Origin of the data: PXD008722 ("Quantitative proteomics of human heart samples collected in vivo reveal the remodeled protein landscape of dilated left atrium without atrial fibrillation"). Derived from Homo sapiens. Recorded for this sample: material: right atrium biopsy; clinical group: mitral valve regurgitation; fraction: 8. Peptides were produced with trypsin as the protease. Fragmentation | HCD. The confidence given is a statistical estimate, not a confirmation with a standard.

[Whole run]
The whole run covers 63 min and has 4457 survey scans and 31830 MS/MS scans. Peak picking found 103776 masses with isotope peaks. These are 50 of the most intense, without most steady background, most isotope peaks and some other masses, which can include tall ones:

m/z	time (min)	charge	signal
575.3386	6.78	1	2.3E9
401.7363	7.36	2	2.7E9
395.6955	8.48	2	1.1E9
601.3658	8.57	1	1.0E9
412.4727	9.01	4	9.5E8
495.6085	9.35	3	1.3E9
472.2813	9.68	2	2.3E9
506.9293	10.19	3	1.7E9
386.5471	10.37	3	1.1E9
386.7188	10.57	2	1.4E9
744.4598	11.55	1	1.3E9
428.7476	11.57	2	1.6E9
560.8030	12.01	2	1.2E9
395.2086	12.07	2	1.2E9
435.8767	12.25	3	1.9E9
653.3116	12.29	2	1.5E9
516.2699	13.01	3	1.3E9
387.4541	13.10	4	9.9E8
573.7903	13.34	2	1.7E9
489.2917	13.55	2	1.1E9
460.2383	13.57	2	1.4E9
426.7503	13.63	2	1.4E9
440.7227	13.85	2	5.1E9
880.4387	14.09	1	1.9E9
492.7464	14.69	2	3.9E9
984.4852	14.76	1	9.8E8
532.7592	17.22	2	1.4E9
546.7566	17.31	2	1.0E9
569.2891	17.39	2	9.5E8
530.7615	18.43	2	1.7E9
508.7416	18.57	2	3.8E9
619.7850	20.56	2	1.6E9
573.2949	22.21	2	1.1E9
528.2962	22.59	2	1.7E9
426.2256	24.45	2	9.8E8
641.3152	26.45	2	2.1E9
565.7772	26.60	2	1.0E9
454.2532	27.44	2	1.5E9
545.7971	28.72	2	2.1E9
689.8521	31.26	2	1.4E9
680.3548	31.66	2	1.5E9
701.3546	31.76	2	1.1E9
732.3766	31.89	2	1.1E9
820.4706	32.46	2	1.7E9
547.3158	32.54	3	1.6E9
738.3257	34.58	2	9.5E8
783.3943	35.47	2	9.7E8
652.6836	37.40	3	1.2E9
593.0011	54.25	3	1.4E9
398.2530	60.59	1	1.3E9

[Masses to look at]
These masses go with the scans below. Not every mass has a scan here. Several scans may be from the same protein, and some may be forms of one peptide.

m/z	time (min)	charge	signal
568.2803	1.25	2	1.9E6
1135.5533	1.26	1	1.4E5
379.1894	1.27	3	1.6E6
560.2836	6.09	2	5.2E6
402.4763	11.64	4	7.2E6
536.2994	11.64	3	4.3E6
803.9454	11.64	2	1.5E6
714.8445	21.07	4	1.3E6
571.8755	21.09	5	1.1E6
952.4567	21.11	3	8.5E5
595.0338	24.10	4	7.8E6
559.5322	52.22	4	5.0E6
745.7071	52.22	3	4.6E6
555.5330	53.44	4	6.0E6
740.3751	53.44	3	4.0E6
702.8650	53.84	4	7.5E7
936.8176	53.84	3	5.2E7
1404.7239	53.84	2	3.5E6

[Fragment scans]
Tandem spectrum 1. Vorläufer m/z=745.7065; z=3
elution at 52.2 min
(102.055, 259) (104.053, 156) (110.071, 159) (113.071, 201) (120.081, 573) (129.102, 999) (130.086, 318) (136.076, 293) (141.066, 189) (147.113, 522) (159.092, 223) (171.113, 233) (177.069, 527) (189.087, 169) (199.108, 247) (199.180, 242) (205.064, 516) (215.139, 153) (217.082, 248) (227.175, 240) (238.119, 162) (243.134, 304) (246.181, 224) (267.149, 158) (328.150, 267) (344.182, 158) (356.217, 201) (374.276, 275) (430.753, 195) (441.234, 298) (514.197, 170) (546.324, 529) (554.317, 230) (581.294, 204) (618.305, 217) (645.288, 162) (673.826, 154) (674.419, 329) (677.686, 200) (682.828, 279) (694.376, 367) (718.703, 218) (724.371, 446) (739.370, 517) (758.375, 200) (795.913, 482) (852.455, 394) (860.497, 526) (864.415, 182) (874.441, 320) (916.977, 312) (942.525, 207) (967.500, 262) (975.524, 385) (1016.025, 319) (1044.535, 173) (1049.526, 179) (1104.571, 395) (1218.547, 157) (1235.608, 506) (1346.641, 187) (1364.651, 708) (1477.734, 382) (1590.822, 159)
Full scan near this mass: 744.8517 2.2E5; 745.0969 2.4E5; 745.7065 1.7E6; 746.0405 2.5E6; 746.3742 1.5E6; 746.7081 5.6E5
Peak assignments:
y1 +K: 147.113
y2 +V: 246.181
y3 +K: 374.276
y5 +GD: 546.324
y6 +K: 674.419
y7 +W: 860.497
y7^2: 430.753
y8 +D: 975.524
y9 +E: 1104.571
y10 +M: 1235.608
y10^2: 618.305
y11 +E: 1364.651
y11^2: 682.828
y12 +I: 1477.734
y12^2: 739.370
y13 +L: 1590.822
y13^2: 795.913
y14^2 +L: 852.455
y15^2 +E: 916.977
y16^2 +T: 967.500
y17^2 +P: 1016.025
y17^3: 677.686
y18^2 +G: 1044.535
b2 +M[Oxidation]G: 205.064
b6: 645.288
b7 +L: 758.375
y1-H2O: 129.102
y1-NH3: 130.086
y11-H2O: 1346.641
y11-H2O^2: 673.826
b2-CH4SO: 141.066
b3-CH4SO: 238.119
b5-H2O: 514.197
b6-CH4SO: 581.294
b7-CH4SO: 694.376
a2: 177.069
parent-CH4SO^3: 724.371
int(PT-CO): 171.113
int(PT): 199.108
int(LL-CO): 199.180
int(EL-CO): 215.139
int(LL): 227.175
int(EL): 243.134
int(PTE): 328.150
int(TEL): 344.182
int(ELL): 356.217
int(PTEL): 441.234
int(PTELL): 554.317
E immonium: 102.055
M immonium: 104.053
W immonium: 159.092
Candidate sequences:
  M[Oxidation]GPTELLIEMEDWKGDKVK - 0.99
Source protein: Fibrinogen beta chain (FGB, P02675)

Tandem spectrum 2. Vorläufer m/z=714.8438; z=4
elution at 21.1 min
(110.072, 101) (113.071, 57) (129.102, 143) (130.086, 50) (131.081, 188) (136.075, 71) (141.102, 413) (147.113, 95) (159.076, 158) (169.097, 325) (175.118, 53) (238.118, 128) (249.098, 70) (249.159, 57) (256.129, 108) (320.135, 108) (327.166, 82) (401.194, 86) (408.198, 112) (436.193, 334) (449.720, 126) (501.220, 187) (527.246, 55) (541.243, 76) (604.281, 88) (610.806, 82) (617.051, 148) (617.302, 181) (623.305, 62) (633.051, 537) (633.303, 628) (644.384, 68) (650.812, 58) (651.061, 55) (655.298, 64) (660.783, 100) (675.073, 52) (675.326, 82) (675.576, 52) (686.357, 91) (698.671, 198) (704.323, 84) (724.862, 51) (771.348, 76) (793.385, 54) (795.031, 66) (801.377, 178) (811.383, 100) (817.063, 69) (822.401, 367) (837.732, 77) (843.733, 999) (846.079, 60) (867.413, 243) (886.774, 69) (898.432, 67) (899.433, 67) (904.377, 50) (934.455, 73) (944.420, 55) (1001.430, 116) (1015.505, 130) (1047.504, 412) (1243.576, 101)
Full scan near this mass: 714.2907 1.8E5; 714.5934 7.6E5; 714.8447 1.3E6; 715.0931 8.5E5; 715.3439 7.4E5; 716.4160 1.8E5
Peak assignments:
y1 +K: 147.113
y6: 644.384
y11^2: 610.806
y13^2 +LD: 724.862
y14^2 +H: 793.385
y18^2: 934.455
y18^3: 623.305
y20^2 +PE: 1047.504
y20^3: 698.671
y24^3: 811.383
y25^3 +P: 843.733
y26^3 +A: 867.413
y26^4: 650.812
y27^4 +P: 675.073
b2 +AS: 159.076
b3 +P: 256.129
b4 +A: 327.166
b16^2: 704.323
y1-H2O: 129.102
y1-NH3: 130.086
y20-CH4SO^2: 1015.505
b3-H2O: 238.118
a2: 131.081
int(PGSGH): 436.193
H immonium: 110.072
y26^4 iso1: 651.061
y27^4 iso1: 675.326
y27^4 iso2: 675.576
Candidate sequences:
  ASPAPGSGHPEGPGAHLDM[Oxidation]NSLDRAQAAK isolated at M+1 - 0.90
Source protein: Mitochondrial import receptor subunit TOM70 (TOMM70, O94826)

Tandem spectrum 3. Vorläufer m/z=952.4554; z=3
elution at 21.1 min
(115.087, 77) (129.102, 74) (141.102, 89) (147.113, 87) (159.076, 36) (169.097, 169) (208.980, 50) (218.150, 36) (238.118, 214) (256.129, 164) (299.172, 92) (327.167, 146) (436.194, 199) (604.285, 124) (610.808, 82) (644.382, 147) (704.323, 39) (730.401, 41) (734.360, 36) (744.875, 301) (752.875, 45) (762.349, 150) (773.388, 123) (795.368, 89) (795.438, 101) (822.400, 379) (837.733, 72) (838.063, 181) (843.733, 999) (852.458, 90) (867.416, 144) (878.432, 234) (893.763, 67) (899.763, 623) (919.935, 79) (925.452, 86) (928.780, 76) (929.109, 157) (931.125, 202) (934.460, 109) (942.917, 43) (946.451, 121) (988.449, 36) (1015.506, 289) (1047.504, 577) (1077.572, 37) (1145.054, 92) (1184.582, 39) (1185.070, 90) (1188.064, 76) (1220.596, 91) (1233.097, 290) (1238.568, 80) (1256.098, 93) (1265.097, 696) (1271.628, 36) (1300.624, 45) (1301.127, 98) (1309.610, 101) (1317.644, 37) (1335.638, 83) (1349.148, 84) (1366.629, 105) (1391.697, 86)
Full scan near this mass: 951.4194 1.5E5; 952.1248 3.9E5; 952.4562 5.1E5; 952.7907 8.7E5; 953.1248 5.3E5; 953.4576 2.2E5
Peak assignments:
y1 +K: 147.113
y2 +A: 218.150
y6: 644.382
y11: 1220.596
y11^2: 610.808
y12 +D: 1335.638
y18^2: 934.460
y20^2 +PE: 1047.504
y23^2 +SGH: 1188.064
y25^2 +PG: 1265.097
y26^2 +A: 1300.624
y26^3: 867.416
y27^2 +P: 1349.148
y27^3: 899.763
y28^3 +S: 928.780
b2 +AS: 159.076
b3 +P: 256.129
b4 +A: 327.167
b9: 762.349
b11 +PE: 988.449
b16^2: 704.323
y1-H2O: 129.102
y12-CH4SO: 1271.628
y18-H2O^2: 925.452
y20-CH4SO^2: 1015.506
y25-CH4SO^2: 1233.097
y25-H2O^2: 1256.098
b3-H2O: 238.118
a4: 299.172
a9: 734.360
parent-CH4SO^3: 931.125
parent-H2O^3: 946.451
int(PGSGH): 436.194
y28^3 iso1: 929.109
y26^2 iso1: 1301.127
Candidate sequences:
  ASPAPGSGHPEGPGAHLDM[Oxidation]NSLDRAQAAK - 0.90
Source protein: Mitochondrial import receptor subunit TOM70 (TOMM70, O94826)

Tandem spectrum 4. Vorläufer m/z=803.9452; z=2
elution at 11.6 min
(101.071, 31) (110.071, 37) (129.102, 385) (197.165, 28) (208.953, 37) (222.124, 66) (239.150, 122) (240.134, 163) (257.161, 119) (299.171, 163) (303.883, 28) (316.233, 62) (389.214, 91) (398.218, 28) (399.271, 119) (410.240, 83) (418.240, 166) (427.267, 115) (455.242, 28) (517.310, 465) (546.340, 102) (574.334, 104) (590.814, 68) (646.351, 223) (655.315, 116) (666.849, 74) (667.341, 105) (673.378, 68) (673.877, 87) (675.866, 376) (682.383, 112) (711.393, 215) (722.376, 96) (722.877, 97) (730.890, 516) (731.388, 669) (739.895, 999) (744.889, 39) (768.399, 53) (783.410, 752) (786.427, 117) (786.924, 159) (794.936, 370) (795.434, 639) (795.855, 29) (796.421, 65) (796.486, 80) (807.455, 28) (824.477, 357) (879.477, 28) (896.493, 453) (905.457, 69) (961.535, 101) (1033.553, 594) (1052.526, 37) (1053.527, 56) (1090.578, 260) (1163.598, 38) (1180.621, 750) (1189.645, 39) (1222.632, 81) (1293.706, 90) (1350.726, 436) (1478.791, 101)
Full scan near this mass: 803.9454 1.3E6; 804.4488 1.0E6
Peak assignments:
y3 +RDK: 418.240
y4 +V: 517.310
y5 +E: 646.351
y6 +H: 783.410
y7 +I: 896.493
y8 +H: 1033.553
y9 +F: 1180.621
y9^2: 590.814
y10 +I: 1293.706
y11 +G: 1350.726
y11^2: 675.866
y12 +Q: 1478.791
y12^2: 739.895
b2 +KQ: 257.161
b4 +GI: 427.267
b5 +F: 574.334
b6 +H: 711.393
b7 +I: 824.477
b8 +H: 961.535
b9 +E: 1090.578
b10 +V: 1189.645
b11^2 +R: 673.378
b12^2 +D: 730.890
y1-H2O: 129.102
y9-NH3: 1163.598
y12-NH3^2: 731.388
b2-H2O: 239.150
b2-NH3: 240.134
b4-NH3: 410.240
b7-NH3: 807.455
b12-NH3^2: 722.376
a4: 399.271
a5: 546.340
a7: 796.486
parent-H2O^2: 794.936
parent-NH3^2: 795.434
int(QGI): 299.171
int(IFH): 398.218
int(GIFH): 455.242
Q immonium: 101.071
H immonium: 110.071
b11^2 iso1: 673.877
b12-NH3^2 iso1: 722.877
Candidate sequences:
  KQGIFHIHEVRDK - 0.99
Source protein: Acyl-coenzyme A thioesterase 9, mitochondrial (ACOT9, Q9Y305)

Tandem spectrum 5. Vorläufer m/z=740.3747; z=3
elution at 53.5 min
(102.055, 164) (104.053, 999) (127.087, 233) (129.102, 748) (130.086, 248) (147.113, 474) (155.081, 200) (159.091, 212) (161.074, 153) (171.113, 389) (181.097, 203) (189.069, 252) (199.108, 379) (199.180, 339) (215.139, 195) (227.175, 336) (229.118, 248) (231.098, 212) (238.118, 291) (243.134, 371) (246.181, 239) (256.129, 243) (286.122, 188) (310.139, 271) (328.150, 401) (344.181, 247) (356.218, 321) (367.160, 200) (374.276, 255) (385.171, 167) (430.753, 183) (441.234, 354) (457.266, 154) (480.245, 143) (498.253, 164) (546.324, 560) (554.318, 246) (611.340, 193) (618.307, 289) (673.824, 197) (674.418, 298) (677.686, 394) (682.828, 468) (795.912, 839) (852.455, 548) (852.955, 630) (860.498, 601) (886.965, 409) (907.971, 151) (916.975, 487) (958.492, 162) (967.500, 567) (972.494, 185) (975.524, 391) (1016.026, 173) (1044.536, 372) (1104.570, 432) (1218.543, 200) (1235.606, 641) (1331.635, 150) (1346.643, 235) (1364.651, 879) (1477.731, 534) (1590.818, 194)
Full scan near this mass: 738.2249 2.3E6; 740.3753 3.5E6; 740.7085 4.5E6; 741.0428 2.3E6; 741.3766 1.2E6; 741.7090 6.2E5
Against scan 1, this peptide measures about 16.00 Da lighter. The peaks in common include that scan's y13, y13^2, y14^2, y15^2, y16^2, y17^2, y17^3 and y18^2. Shifted by that mass: scan 1's b2 to 189.069.
Peak assignments:
y1 +K: 147.113
y2 +V: 246.181
y3 +K: 374.276
y5 +GD: 546.324
y6 +K: 674.418
y7 +W: 860.498
y7^2: 430.753
y8 +D: 975.524
y9 +E: 1104.570
y10 +M: 1235.606
y10^2: 618.307
y11 +E: 1364.651
y11^2: 682.828
y12 +I: 1477.731
y13 +L: 1590.818
y13^2: 795.912
y14^2 +L: 852.455
y15^2 +E: 916.975
y16^2 +T: 967.500
y17^2 +P: 1016.026
y17^3: 677.686
y18^2 +G: 1044.536
b2 +MG: 189.069
b3 +P: 286.122
y1-H2O: 129.102
y1-NH3: 130.086
y8-NH3: 958.492
y11-H2O: 1346.643
y11-H2O^2: 673.824
y15-H2O^2: 907.971
a2: 161.074
int(GP-CO): 127.087
int(GP): 155.081
int(PT-CO): 171.113
int(PT-H2O): 181.097
int(PT): 199.108
int(LL-CO): 199.180
int(EL-CO): 215.139
int(LL): 227.175
int(TE): 231.098
int(GPT-H2O): 238.118
int(EL): 243.134
int(GPT): 256.129
int(PTE-H2O): 310.139
int(PTE): 328.150
int(TEL): 344.181
int(ELL): 356.218
int(GPTE): 385.171
int(PTEL): 441.234
int(TELL): 457.266
int(PTELL): 554.318
E immonium: 102.055
M immonium: 104.053
W immonium: 159.091
y14^2 iso1: 852.955
Candidate sequences:
  MGPTELLIEMEDWKGDKVK - 0.99
Source protein: Fibrinogen beta chain (FGB, P02675)

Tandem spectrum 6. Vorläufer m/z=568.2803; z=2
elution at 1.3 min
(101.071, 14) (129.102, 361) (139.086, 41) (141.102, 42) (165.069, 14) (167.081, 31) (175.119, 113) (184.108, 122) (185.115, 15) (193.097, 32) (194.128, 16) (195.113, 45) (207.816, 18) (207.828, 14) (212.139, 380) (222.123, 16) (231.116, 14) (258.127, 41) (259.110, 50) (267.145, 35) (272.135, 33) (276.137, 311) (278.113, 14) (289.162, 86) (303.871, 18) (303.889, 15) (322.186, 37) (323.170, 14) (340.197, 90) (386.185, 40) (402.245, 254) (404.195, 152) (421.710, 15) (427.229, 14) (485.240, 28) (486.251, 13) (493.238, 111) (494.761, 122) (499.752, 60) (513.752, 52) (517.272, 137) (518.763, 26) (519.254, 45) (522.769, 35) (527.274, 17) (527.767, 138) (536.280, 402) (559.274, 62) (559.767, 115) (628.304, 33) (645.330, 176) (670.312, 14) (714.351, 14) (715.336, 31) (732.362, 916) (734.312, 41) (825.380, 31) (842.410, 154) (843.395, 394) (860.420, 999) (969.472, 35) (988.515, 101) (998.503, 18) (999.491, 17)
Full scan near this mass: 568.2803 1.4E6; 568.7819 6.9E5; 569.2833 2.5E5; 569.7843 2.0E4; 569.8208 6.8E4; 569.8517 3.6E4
Peak assignments:
y1 +R: 175.119
y2 +N: 289.162
y3 +L: 402.245
y4 +D: 517.272
y5 +Q: 645.330
y5^2: 323.170
y6 +S: 732.362
y7 +Q: 860.420
y8 +K: 988.515
y8^2: 494.761
b2 +M[Oxidation]K: 276.137
b3 +Q: 404.195
b6 +SQD: 734.312
y2-NH3: 272.135
y5-NH3: 628.304
y6-H2O: 714.351
y6-NH3: 715.336
y7-H2O: 842.410
y7-NH3: 843.395
y7-H2O^2: 421.710
y8-NH3^2: 486.251
b2-CH4SO: 212.139
b2-H2O: 258.127
b2-NH3: 259.110
b3-CH4SO: 340.197
b3-H2O: 386.185
b4-CH4SO: 427.229
b6-CH4SO: 670.312
parent-CH4SO^2: 536.280
parent-H2O^2: 559.274
parent-NH3^2: 559.767
Q immonium: 101.071
Candidate sequences:
  M[Oxidation]KQSQDLNR - 0.99
Source protein: Mitochondrial fission regulator 1-like (MTFR1L, Q9H019)

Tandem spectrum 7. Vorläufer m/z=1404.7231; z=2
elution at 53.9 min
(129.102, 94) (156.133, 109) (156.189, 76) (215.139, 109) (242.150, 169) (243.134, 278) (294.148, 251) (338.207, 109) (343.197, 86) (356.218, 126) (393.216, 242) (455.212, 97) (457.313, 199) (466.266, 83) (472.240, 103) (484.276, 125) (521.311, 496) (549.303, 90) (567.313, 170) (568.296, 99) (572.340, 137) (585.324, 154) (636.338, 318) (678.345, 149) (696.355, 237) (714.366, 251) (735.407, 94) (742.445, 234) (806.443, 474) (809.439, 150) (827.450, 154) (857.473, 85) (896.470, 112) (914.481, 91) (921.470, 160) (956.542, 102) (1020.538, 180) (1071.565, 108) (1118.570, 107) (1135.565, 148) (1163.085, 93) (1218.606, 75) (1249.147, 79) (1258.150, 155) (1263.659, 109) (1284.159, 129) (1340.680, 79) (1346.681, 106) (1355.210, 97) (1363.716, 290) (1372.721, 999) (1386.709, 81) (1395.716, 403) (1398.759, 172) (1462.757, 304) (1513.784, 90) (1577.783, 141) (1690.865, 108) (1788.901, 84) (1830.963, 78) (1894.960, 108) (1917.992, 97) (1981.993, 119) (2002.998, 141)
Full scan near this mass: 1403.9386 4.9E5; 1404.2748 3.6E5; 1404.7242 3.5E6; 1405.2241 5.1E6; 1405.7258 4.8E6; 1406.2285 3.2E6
Peak assignments:
y2 +M[Oxidation]K: 294.148
y3 +V: 393.216
y4 +K: 521.311
y5 +D: 636.338
y6 +V: 735.407
y7 +A: 806.443
y8 +D: 921.470
y9 +V: 1020.538
y10 +D: 1135.565
y11 +K: 1263.659
y13 +AQ: 1462.757
y14 +D: 1577.783
y15 +L: 1690.865
y17 +GF: 1894.960
y18 +S: 1981.993
y21^2 +TEL: 1163.085
b2 +EL: 243.134
b3 +L: 356.218
b4 +Q: 484.276
b5 +T: 585.324
b6 +E: 714.366
b7 +L: 827.450
b8 +S: 914.481
b10 +GF: 1118.570
b12 +LD: 1346.681
b16: 1788.901
b18 +VD: 2002.998
b23^2: 1258.150
y1-H2O: 129.102
y4-CH4SO: 457.313
y5-CH4SO: 572.340
y7-CH4SO: 742.445
y8-CH4SO: 857.473
y9-CH4SO: 956.542
y10-CH4SO: 1071.565
y13-CH4SO: 1398.759
y14-CH4SO: 1513.784
y17-CH4SO: 1830.963
y18-CH4SO: 1917.992
y22-NH3^2: 1218.606
b3-H2O: 338.207
b4-H2O: 466.266
b5-H2O: 567.313
b5-NH3: 568.296
b7-H2O: 809.439
b8-H2O: 896.470
b23-H2O^2: 1249.147
a2: 215.139
parent-CH4SO^2: 1372.721
parent-H2O^2: 1395.716
int(LQ): 242.150
int(LQT): 343.197
int(LQTE): 472.240
Candidate sequences:
  ELLQTELSGFLDAQKDVDAVDKVM[Oxidation]K - 0.98
Source protein: Protein S100-A1 (S100A1, P23297)

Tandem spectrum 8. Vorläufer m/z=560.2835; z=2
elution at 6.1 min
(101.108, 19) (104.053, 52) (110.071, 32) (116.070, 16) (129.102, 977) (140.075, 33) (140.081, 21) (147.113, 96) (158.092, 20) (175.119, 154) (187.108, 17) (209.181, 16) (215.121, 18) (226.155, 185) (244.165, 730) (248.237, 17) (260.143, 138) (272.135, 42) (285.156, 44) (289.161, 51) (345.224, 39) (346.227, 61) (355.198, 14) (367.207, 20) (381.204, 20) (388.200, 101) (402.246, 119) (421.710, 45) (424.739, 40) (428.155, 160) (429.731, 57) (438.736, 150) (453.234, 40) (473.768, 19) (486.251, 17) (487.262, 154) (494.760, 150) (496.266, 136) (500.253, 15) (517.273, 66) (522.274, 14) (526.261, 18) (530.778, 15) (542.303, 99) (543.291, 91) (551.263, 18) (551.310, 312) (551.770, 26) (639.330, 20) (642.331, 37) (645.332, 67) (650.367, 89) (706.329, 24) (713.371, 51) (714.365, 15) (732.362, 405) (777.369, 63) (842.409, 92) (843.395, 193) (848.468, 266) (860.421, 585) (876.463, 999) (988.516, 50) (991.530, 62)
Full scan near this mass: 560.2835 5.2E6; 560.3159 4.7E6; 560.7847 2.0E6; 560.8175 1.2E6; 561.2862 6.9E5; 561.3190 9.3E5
Compared with scan 6, this peptide measures about 15.99 Da lighter. Recurring here: that scan's y2, y3, y4, y5, y6, y7, y8 and y8^2. Shifted by that mass: scan 6's b2 to 260.143, b3 to 388.200.
Peak assignments:
y1 +R: 175.119
y2 +N: 289.161
y3 +L: 402.246
y4 +D: 517.273
y5 +Q: 645.332
y6 +S: 732.362
y7 +Q: 860.421
y8 +K: 988.516
y8^2: 494.760
b2 +MK: 260.143
b3 +Q: 388.200
y1-NH3: 158.092
y2-NH3: 272.135
y7-H2O: 842.409
y7-NH3: 843.395
y7-H2O^2: 421.710
y8-NH3^2: 486.251
parent-NH3^2: 551.770
K immonium: 101.108
M immonium: 104.053
Candidate sequences:
  MKQSQDLNR - 0.99
Source protein: Mitochondrial fission regulator 1-like (MTFR1L, Q9H019)

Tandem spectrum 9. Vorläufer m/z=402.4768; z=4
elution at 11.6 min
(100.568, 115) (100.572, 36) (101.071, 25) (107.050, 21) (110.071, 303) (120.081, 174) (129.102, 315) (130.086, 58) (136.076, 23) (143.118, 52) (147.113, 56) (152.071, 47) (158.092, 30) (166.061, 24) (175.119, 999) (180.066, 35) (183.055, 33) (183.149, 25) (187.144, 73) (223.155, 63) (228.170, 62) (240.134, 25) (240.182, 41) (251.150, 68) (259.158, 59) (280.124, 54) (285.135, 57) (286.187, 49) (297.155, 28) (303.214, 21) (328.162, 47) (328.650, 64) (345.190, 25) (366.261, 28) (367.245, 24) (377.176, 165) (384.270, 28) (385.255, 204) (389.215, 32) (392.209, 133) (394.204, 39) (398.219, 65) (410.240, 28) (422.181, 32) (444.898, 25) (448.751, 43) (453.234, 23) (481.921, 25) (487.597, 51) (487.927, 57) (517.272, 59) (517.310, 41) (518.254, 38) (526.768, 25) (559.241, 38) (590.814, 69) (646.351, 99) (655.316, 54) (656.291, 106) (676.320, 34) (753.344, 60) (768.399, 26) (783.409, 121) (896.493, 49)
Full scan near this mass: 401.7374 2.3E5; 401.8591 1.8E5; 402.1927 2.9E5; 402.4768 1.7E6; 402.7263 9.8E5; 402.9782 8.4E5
The same neutral mass as scan 4, at another charge and at about the same time. The peaks in common include scan 4's y4, y5, y6, y7 and y9^2.
Peak assignments:
y1 +K: 147.113
y4 +VRD: 517.310
y4^2: 259.158
y5 +E: 646.351
y6 +H: 783.409
y6^2: 392.209
y7 +I: 896.493
y7^2: 448.751
y8^3 +H: 345.190
y9^2 +F: 590.814
b12^3: 487.597
y1-H2O: 129.102
y1-NH3: 130.086
b2-NH3: 240.134
b2-H2O^2: 120.081
b3-NH3: 297.155
b4-NH3: 410.240
a3: 286.187
parent-NH3^4: 398.219
Q immonium: 101.071
H immonium: 110.071
b12^3 iso1: 487.927
Candidate sequences:
  KQGIFHIHEVRDK - 0.98
Source protein: Acyl-coenzyme A thioesterase 9, mitochondrial (ACOT9, Q9Y305)

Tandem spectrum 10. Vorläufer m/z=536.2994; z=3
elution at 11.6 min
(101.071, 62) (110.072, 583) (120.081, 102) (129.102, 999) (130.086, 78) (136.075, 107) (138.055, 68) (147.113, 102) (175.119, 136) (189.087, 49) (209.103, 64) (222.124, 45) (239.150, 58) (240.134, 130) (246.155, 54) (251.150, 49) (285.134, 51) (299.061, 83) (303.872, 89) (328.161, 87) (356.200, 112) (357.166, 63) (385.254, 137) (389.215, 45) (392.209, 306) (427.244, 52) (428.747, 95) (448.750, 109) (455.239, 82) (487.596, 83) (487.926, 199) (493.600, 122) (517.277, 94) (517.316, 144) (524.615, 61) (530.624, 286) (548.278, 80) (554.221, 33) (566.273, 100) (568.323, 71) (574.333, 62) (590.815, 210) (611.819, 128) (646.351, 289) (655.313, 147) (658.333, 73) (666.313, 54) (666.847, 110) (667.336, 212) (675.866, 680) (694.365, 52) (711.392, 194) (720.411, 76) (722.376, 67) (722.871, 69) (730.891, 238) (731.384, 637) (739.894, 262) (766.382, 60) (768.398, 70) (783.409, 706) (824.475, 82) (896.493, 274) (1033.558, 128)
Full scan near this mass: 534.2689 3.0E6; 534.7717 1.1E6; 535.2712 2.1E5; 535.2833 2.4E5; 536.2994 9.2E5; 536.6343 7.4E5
Same neutral mass as scan 4, in a different charge state and at about the same time. Shared peaks include scan 4's b12^2, y5, y6, y7, y8, y9^2, y11^2 and y12^2.
Peak assignments:
y1 +K: 147.113
y5: 646.351
y6 +H: 783.409
y6^2: 392.209
y7 +I: 896.493
y7^2: 448.750
y8 +H: 1033.558
y8^2: 517.277
y9^2 +F: 590.815
y11^2 +GI: 675.866
y12^2 +Q: 739.894
y12^3: 493.600
b5: 574.333
b6 +H: 711.392
b6^2: 356.200
b7 +I: 824.475
b12^2: 730.891
y1-H2O: 129.102
y1-NH3: 130.086
y6-NH3: 766.382
y12-NH3^2: 731.384
b2-H2O: 239.150
b2-NH3: 240.134
b2-H2O^2: 120.081
b6-NH3: 694.365
b12-NH3^2: 722.376
parent-NH3^3: 530.624
int(HI): 251.150
int(FH): 285.134
int(GIFH): 455.239
Q immonium: 101.071
H immonium: 110.072
b12-NH3^2 iso1: 722.871
Candidate sequences:
  KQGIFHIHEVRDK - 0.99
Source protein: Acyl-coenzyme A thioesterase 9, mitochondrial (ACOT9, Q9Y305)

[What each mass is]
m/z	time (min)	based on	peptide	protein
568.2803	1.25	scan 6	M[Oxidation]KQSQDLNR	MTFR1L
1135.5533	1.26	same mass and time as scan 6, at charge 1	M[Oxidation]KQSQDLNR	MTFR1L
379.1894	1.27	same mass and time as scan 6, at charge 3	M[Oxidation]KQSQDLNR	MTFR1L
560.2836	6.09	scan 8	MKQSQDLNR	MTFR1L
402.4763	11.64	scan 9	KQGIFHIHEVRDK	ACOT9
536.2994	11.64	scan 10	KQGIFHIHEVRDK	ACOT9
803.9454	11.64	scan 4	KQGIFHIHEVRDK	ACOT9
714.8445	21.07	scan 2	ASPAPGSGHPEGPGAHLDM[Oxidation]NSLDRAQAAK isolated at M+1	TOMM70
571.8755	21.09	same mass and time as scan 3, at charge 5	ASPAPGSGHPEGPGAHLDM[Oxidation]NSLDRAQAAK	TOMM70
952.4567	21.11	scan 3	ASPAPGSGHPEGPGAHLDM[Oxidation]NSLDRAQAAK	TOMM70
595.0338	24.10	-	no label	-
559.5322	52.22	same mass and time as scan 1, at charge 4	M[Oxidation]GPTELLIEMEDWKGDKVK	FGB
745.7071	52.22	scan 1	M[Oxidation]GPTELLIEMEDWKGDKVK	FGB
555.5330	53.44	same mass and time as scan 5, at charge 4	MGPTELLIEMEDWKGDKVK	FGB
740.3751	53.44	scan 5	MGPTELLIEMEDWKGDKVK	FGB
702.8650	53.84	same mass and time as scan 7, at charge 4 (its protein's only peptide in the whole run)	ELLQTELSGFLDAQKDVDAVDKVM[Oxidation]K	S100A1 (rests on one peptide)
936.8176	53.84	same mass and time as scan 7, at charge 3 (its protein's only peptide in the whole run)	ELLQTELSGFLDAQKDVDAVDKVM[Oxidation]K	S100A1 (rests on one peptide)
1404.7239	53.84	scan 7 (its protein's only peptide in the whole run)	ELLQTELSGFLDAQKDVDAVDKVM[Oxidation]K	S100A1 (rests on one peptide)